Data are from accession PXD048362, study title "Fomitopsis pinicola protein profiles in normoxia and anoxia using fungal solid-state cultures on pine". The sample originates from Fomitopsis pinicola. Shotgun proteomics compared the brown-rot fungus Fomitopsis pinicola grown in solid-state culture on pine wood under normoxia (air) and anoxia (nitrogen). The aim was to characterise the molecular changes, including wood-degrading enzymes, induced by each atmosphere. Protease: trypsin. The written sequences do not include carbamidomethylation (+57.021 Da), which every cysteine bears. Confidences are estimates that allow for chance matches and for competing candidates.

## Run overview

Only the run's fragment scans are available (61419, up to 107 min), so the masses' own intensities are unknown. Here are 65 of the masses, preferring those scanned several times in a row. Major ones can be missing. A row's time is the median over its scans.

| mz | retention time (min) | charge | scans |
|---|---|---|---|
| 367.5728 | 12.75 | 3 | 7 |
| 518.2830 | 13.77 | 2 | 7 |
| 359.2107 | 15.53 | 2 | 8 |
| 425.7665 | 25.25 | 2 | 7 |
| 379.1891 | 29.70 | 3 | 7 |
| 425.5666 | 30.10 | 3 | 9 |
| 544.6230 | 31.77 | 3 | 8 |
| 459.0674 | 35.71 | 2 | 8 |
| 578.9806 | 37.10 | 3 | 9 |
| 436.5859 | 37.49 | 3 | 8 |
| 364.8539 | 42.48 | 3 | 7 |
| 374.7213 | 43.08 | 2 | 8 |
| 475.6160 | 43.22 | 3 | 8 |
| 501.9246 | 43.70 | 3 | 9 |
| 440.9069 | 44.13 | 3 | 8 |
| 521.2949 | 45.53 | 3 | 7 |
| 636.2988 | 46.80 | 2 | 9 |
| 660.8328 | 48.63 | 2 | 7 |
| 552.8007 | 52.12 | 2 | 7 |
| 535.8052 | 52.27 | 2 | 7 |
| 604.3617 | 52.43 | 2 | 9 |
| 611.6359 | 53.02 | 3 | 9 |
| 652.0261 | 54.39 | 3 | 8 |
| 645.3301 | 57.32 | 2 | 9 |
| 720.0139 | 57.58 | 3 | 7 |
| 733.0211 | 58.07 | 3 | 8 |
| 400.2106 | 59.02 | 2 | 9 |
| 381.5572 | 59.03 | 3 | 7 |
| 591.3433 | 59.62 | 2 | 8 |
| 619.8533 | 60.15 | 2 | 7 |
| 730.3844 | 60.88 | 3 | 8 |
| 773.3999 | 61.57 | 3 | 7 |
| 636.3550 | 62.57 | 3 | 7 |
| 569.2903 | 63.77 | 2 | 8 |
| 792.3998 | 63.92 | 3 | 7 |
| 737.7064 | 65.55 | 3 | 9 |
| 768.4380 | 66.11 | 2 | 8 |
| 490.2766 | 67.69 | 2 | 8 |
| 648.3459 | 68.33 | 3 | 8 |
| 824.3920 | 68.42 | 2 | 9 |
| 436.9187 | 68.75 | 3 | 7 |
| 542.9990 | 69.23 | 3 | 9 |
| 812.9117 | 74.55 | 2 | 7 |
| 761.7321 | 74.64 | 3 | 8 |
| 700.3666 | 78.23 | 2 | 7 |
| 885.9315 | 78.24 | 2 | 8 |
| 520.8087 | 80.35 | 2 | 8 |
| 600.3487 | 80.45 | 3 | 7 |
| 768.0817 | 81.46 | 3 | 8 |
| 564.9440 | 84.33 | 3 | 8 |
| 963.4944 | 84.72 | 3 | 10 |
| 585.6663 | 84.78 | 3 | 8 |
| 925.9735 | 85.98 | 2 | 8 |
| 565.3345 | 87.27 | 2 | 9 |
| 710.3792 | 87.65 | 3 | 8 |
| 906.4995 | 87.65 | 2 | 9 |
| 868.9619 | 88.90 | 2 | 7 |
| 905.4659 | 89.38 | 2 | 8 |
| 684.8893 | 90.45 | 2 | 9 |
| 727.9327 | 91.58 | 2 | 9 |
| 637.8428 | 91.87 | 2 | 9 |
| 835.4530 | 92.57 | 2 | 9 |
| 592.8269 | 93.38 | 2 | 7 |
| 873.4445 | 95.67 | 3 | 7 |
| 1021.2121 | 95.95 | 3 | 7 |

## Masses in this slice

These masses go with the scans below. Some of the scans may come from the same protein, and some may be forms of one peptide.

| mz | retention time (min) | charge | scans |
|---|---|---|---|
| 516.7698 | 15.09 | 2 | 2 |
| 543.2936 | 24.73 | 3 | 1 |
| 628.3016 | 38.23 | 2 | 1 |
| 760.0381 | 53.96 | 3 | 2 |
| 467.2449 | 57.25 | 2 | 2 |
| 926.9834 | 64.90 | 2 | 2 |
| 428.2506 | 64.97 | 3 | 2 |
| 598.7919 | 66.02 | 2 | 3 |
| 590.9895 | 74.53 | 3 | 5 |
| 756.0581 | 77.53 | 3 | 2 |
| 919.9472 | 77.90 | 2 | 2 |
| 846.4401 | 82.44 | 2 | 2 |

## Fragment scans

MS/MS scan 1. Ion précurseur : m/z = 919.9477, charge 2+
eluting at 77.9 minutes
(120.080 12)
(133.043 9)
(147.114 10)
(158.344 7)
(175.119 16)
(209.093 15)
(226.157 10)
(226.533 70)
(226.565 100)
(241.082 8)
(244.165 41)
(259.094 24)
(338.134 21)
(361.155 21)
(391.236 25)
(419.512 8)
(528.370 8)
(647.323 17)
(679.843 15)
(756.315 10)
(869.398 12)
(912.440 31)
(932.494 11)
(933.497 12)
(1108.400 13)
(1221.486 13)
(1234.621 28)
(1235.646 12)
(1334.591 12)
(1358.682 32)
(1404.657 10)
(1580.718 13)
Rank 1: SLCMLSNTTAIGAAWSR
Estimated confidence: 0.90
Alternative assignments: none
Source protein: Tubulin alpha chain (FOMPIDRAFT_1022222, S8FZN2, Fomitopsis schrenkii)
Annotated peaks: 133.043 immonium C(cam), 175.119 y1, 361.155 b3, 647.323 y6, 932.494 y9, 933.497 y9 13C, 1234.621 y12

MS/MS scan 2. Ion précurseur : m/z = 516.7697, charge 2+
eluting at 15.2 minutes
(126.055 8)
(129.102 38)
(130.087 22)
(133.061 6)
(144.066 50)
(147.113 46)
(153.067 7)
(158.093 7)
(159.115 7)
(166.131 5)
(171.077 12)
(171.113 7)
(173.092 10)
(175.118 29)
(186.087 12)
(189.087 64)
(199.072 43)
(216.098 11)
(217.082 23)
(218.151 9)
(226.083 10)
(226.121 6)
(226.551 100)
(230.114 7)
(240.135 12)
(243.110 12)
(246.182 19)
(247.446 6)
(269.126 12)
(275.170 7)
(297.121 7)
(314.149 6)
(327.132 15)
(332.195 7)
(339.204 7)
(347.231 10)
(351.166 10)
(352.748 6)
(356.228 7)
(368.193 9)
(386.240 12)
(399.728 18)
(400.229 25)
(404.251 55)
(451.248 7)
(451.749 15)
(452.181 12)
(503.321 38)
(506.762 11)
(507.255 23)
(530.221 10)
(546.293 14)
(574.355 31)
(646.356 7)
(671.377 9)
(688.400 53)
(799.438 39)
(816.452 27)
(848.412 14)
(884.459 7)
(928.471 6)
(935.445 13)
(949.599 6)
Rank 1: DTQNAVGTVK
Estimated confidence: 0.99
Alternative assignments: none
Source protein: Tubulin alpha chain (FOMPIDRAFT_1022222, S8FZN2, Fomitopsis schrenkii)
Annotated peaks: 129.102 y1-H2O, 130.087 y1-NH3, 147.113 y1, 158.093 internal NA-CO, 171.113 internal AV, 186.087 internal NA, 189.087 a2, 199.072 b2-H2O, 217.082 b2, 230.114 internal TQ, 243.110 internal QN, 246.182 y2, 314.149 internal QNA, 327.132 b3-H2O, 347.231 y3, 386.240 y4-H2O, 399.728 y8-H2O 2+, 404.251 y4, 503.321 y5, 530.221 b5, 574.355 y6, 671.377 y7-NH3, 688.400 y7, 799.438 y8-NH3, 816.452 y8

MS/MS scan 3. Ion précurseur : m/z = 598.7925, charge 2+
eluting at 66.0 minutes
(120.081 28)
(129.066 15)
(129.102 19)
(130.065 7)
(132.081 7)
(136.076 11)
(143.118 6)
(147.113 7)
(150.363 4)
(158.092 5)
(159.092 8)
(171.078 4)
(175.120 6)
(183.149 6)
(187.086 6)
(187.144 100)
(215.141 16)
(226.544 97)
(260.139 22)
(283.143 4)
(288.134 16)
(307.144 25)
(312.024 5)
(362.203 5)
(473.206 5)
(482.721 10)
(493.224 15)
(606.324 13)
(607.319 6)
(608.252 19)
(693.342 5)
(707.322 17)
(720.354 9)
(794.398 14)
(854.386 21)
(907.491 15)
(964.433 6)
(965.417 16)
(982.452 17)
Rank 1: TIQFVDWCK
Estimated confidence: 0.99
Alternative assignments: none
Source protein: Tubulin alpha chain (FOMPIDRAFT_1022222, S8FZN2, Fomitopsis schrenkii)
Annotated peaks: 120.081 immonium F, 129.102 y1-H2O, 147.113 y1, 159.092 immonium W, 187.144 a2, 215.141 b2, 307.144 y2, 482.721 y7-H2O 2+, 493.224 y3, 608.252 y4, 707.322 y5, 854.386 y6, 964.433 y7-H2O, 965.417 y7-NH3, 982.452 y7

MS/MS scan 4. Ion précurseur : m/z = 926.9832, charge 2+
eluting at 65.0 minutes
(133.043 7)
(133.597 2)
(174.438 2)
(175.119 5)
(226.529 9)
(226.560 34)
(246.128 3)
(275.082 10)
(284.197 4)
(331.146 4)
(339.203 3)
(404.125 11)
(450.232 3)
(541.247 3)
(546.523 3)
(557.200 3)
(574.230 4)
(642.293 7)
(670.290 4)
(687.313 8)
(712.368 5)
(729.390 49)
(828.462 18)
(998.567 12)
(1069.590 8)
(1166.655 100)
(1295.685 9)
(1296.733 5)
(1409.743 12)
Rank 1: LGICNEPAAVVPGSELAR
Estimated confidence: 0.99
Alternative assignments: none
Source protein: Tubulin alpha chain (FOMPIDRAFT_1022222, S8FZN2, Fomitopsis schrenkii)
Annotated peaks: 133.043 immonium C(cam), 175.119 y1, 275.082 internal CN, 284.197 b3, 331.146 internal GIC, 339.203 internal PAAV, 404.125 internal CNE, 541.247 b5-NH3, 670.290 b6-NH3, 687.313 b6, 712.368 y7-NH3, 729.390 y7, 828.462 y8, 998.567 y10, 1069.590 y11, 1166.655 y12, 1295.685 y13, 1409.743 y14

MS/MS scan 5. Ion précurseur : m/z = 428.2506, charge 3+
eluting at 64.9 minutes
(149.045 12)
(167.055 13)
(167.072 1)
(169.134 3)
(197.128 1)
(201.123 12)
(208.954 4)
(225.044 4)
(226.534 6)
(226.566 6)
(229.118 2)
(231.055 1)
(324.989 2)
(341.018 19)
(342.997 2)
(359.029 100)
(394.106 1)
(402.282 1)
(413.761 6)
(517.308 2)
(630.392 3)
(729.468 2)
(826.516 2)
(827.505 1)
Rank 1: DLIDPVLDKVR
Estimated confidence: 0.90
Alternative assignments: none
Source protein: Tubulin alpha chain (FOMPIDRAFT_1022222, S8FZN2, Fomitopsis schrenkii)
Annotated peaks: 201.123 a2, 229.118 b2, 402.282 y3, 413.761 y7 2+, 517.308 y4, 630.392 y5, 729.468 y6, 826.516 y7

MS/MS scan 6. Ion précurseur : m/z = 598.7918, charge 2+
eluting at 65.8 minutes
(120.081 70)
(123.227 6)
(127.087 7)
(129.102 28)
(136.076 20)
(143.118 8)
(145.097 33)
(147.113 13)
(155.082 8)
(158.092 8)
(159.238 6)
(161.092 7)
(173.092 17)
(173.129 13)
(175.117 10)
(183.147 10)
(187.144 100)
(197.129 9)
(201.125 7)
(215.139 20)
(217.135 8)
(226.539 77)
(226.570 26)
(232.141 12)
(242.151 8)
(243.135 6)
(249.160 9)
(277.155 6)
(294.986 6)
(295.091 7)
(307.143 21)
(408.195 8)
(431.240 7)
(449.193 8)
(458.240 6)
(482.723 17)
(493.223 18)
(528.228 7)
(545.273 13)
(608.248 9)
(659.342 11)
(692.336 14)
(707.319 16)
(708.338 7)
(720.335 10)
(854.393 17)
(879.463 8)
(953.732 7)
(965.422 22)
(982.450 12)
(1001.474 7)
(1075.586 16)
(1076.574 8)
Same precursor as scan 3 and at about the same time. The peaks in common include that scan's b2, y1, y2, y3, y4, y5, y6 and y7.
Rank 1: TIQFVDWCK
Estimated confidence: 0.99
Alternative assignments: none
Source protein: Tubulin alpha chain (FOMPIDRAFT_1022222, S8FZN2, Fomitopsis schrenkii)
Annotated peaks: 120.081 immonium F, 129.102 y1-H2O, 147.113 y1, 187.144 a2, 197.129 b2-H2O, 215.139 b2, 242.151 internal IQ, 307.143 y2, 482.723 y7-H2O 2+, 493.223 y3, 608.248 y4, 707.319 y5, 854.393 y6, 965.422 y7-NH3, 982.450 y7

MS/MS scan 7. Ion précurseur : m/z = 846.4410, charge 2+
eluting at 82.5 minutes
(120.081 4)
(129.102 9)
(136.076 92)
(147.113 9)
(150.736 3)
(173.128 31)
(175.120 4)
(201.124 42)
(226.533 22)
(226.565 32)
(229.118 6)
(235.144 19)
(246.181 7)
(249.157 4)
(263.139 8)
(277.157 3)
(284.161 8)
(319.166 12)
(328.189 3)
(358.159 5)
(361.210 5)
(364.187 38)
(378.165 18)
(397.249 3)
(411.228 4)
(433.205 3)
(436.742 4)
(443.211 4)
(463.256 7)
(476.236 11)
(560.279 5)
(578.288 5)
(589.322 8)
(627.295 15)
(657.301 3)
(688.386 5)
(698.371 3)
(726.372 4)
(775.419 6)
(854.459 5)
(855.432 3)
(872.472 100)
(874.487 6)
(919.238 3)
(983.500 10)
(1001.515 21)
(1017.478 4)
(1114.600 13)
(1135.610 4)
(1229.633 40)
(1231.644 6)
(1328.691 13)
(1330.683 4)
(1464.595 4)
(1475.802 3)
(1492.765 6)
Rank 1: SLYVDLEPSVIDDVK
Estimated confidence: 0.99
Alternative assignments: none
Source protein: Tubulin alpha chain (FOMPIDRAFT_1022222, S8FZN2, Fomitopsis schrenkii)
Annotated peaks: 129.102 y1-H2O, 136.076 immonium Y, 147.113 y1, 173.128 a2, 201.124 b2, 229.118 internal DL, 235.144 internal YV-CO, 246.181 y2, 263.139 internal YV, 277.157 internal LY, 284.161 internal PSV, 328.189 internal VDL, 358.159 internal DLE, 361.210 y3, 364.187 b3, 378.165 internal YVD, 436.742 y8 2+, 443.211 internal VIDD, 463.256 b4, 476.236 y4, 560.279 b5-H2O, 578.288 b5, 589.322 y5, 627.295 internal PSVIDD, 688.386 y6, 775.419 y7, 854.459 y8-H2O, 872.472 y8, 983.500 y9-H2O, 1001.515 y9, 1114.600 y10, 1229.633 y11, 1328.691 y12

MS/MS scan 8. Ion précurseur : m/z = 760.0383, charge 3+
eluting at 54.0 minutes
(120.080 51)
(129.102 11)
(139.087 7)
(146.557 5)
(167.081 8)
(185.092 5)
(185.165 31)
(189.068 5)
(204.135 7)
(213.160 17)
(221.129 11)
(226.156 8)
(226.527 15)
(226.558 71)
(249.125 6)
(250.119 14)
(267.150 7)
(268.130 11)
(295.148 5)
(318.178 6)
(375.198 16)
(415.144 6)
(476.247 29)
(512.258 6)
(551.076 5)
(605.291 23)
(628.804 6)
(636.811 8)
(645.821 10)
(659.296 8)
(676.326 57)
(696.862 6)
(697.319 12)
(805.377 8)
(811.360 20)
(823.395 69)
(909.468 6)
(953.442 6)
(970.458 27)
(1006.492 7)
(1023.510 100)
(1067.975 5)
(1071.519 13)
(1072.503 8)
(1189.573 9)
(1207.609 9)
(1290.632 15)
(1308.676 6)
Rank 1: LVNGPKPDSDPSTFFAETGNGK
Estimated confidence: 0.99
Alternative assignments: none
Source protein: Tubulin alpha chain (FOMPIDRAFT_1022222, S8FZN2, Fomitopsis schrenkii)
Annotated peaks: 120.080 immonium F, 129.102 y1-H2O, 167.081 internal PS-H2O, 185.092 internal PS, 185.165 a2, 204.135 y2, 213.160 b2, 221.129 internal TF-CO, 226.156 internal PK, 249.125 internal TF, 318.178 y3, 375.198 y4, 415.144 internal PDSD, 476.247 y5, 512.258 b10 2+, 605.291 y6, 645.821 b13-H2O 2+, 659.296 y7-NH3, 676.326 y7, 805.377 y8-H2O, 823.395 y8, 953.442 y9-NH3, 970.458 y9, 1006.492 b10-NH3, 1023.510 b10, 1071.519 y10, 1189.573 b12-H2O, 1207.609 b12, 1290.632 b13-H2O

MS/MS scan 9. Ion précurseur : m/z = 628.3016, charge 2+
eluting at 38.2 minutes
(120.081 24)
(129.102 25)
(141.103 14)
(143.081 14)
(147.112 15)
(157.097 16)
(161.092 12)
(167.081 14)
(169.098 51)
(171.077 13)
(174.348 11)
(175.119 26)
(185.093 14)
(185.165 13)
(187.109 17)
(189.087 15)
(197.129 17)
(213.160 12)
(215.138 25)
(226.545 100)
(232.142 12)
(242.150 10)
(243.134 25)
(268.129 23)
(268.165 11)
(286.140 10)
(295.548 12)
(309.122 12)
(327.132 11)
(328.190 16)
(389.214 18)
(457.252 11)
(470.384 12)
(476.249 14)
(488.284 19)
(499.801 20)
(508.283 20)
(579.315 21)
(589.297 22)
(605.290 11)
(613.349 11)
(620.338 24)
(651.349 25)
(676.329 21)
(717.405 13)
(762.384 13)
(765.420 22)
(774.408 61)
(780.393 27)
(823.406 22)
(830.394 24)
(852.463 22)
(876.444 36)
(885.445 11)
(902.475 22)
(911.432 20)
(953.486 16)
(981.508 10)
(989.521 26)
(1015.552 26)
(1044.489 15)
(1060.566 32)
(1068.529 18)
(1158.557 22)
Compared with scan 8, the neutral mass is about 1022.50 Da lighter. The peaks in common include that scan's y5, y6, y7 and y8.
Rank 1: PSTFFAETGNGK
Estimated confidence: 0.99
Alternative assignments: none
Source protein: Tubulin alpha chain (FOMPIDRAFT_1022222, S8FZN2, Fomitopsis schrenkii)
Annotated peaks: 120.081 immonium F, 129.102 y1-H2O, 147.112 y1, 157.097 a2, 167.081 b2-H2O, 185.093 b2, 187.109 y2-NH3, 268.129 b3-H2O, 286.140 b3, 476.249 y5, 605.290 y6, 676.329 y7, 823.406 y8, 1158.557 y11

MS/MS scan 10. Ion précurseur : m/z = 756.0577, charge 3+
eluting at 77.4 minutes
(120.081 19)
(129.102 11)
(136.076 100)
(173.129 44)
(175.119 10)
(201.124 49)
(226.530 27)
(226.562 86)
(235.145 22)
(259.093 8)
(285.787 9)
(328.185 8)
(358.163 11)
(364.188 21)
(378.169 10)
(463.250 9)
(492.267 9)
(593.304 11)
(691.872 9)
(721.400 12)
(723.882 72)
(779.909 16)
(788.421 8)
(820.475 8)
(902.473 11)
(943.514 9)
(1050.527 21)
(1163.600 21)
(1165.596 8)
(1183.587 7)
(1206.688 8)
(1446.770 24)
Relative to scan 7, the neutral mass is about 574.28 Da heavier. Recurring here: that scan's b2, b3 and b4. Shifted by that mass: scan 7's y1 to 721.400 (y6 here), y2 to 820.475 (y7 here), y4 to 1050.527 (y9 here), y5 to 1163.600 (y10 here), y8 to 1446.770 (y13 here).
Rank 1: SLYVDLEPSVIDDVKTGPYR
Estimated confidence: 0.99
Alternative assignments: none
Source protein: Tubulin alpha chain (FOMPIDRAFT_1022222, S8FZN2, Fomitopsis schrenkii)
Annotated peaks: 136.076 immonium Y, 173.129 a2, 175.119 y1, 201.124 b2, 328.185 internal VDL, 358.163 internal DLE, 364.188 b3, 378.169 internal YVD, 463.250 b4, 593.304 y5, 721.400 y6, 723.882 y13 2+, 820.475 y7, 902.473 y16 2+, 1050.527 y9, 1163.600 y10, 1446.770 y13

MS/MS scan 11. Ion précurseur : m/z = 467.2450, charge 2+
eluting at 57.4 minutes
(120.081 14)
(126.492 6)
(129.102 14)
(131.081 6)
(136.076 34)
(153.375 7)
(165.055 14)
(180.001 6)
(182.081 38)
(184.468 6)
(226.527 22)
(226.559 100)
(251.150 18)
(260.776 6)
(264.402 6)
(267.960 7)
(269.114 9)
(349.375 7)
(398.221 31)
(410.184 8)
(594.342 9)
Rank 1: IHFPVASY
Estimated confidence: 0.99
Alternative assignments: none
Source protein: Tubulin alpha chain (FOMPIDRAFT_1022222, S8FZN2, Fomitopsis schrenkii)
Annotated peaks: 120.081 immonium F, 136.076 immonium Y, 182.081 y1, 251.150 b2, 269.114 y2, 398.221 b3, 594.342 b5

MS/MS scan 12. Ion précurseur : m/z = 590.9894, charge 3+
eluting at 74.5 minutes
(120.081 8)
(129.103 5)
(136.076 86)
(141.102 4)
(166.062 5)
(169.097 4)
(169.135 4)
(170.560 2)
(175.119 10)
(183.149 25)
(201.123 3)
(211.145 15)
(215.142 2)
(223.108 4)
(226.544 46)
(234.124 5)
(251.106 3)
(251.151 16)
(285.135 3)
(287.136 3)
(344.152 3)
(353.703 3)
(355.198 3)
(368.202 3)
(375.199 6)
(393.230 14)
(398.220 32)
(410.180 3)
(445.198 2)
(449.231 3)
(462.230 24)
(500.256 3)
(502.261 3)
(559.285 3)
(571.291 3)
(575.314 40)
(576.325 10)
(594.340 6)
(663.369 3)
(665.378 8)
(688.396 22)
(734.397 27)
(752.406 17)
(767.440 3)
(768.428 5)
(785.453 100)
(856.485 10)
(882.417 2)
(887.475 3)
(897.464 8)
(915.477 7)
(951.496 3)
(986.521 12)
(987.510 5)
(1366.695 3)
Compared with scan 11, the neutral mass is about 837.47 Da heavier. Shared peaks include that scan's b2, b3 and b5.
Rank 1: IHFPVASYAPLLSAER
Estimated confidence: 0.99
Alternative assignments: none
Source protein: Tubulin alpha chain (FOMPIDRAFT_1022222, S8FZN2, Fomitopsis schrenkii)
Annotated peaks: 120.081 immonium F, 136.076 immonium Y, 141.102 internal AP-CO, 169.097 internal AP, 175.119 y1, 183.149 internal PL-CO, 201.123 internal LS, 211.145 internal PL, 223.108 y4-NH3 2+, 251.151 b2, 285.135 internal HF, 287.136 y2-NH3, 355.198 internal PVAS, 375.199 y3, 393.230 y7 2+, 398.220 b3, 445.198 y4-NH3, 449.231 b8-H2O 2+, 462.230 y4, 575.314 y5, 576.325 b5-H2O, 594.340 b5, 665.378 b6, 688.396 y6, 734.397 b14 2+, 752.406 b7, 767.440 y7-H2O, 768.428 y7-NH3, 785.453 y7, 856.485 y8, 887.475 a8, 897.464 b8-H2O, 915.477 b8, 986.521 b9

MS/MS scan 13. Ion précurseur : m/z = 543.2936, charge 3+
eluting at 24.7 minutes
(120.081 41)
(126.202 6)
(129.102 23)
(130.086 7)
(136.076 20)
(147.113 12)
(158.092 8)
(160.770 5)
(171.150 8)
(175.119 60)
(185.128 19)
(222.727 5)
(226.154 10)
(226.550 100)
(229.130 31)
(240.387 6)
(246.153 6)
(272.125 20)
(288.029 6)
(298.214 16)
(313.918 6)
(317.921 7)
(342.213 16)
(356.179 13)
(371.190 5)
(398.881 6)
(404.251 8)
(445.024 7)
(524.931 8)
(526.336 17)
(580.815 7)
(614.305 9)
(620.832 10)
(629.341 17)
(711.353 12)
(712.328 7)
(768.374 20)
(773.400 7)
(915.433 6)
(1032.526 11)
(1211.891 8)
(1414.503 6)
Rank 1: GDVVPKDTQNAVGTVK
Estimated confidence: 0.90
Alternative assignments: none
Source protein: Tubulin alpha chain (FOMPIDRAFT_1022222, S8FZN2, Fomitopsis schrenkii)
Annotated peaks: 129.102 y1-H2O, 130.086 y1-NH3, 147.113 y1, 272.125 b3, 371.190 b4, 404.251 y4, 580.815 y11 2+, 620.832 y12-NH3 2+, 629.341 y12 2+, 711.353 b7, 1032.526 y10

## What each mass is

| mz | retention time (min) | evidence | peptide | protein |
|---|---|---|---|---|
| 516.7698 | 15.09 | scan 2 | DTQNAVGTVK | Tubulin alpha chain (S8FZN2) |
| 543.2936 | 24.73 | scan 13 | GDVVPKDTQNAVGTVK | Tubulin alpha chain (S8FZN2) |
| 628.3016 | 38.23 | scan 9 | PSTFFAETGNGK | Tubulin alpha chain (S8FZN2) |
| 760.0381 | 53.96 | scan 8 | LVNGPKPDSDPSTFFAETGNGK | Tubulin alpha chain (S8FZN2) |
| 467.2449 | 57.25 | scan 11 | IHFPVASY | Tubulin alpha chain (S8FZN2) |
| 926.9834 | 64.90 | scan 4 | LGICNEPAAVVPGSELAR | Tubulin alpha chain (S8FZN2) |
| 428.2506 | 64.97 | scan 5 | DLIDPVLDKVR | Tubulin alpha chain (S8FZN2) |
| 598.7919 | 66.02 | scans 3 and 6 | TIQFVDWCK | Tubulin alpha chain (S8FZN2) |
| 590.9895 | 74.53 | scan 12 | IHFPVASYAPLLSAER | Tubulin alpha chain (S8FZN2) |
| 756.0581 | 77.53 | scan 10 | SLYVDLEPSVIDDVKTGPYR | Tubulin alpha chain (S8FZN2) |
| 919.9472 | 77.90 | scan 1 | SLCMLSNTTAIGAAWSR | Tubulin alpha chain (S8FZN2) |
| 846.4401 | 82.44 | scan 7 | SLYVDLEPSVIDDVK | Tubulin alpha chain (S8FZN2) |

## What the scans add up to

- Scans 1, 2, 3, 4, 5, 6, 7, 8, 9, 10, 11, 12 and 13: 12 peptides of Tubulin alpha chain (FOMPIDRAFT_1022222, S8FZN2, Fomitopsis schrenkii). These scans cover residues 36-57, 62-81, 110-120, 262-277, 318-333, 337-345, 350-367 and 371-387 of its 446 residues.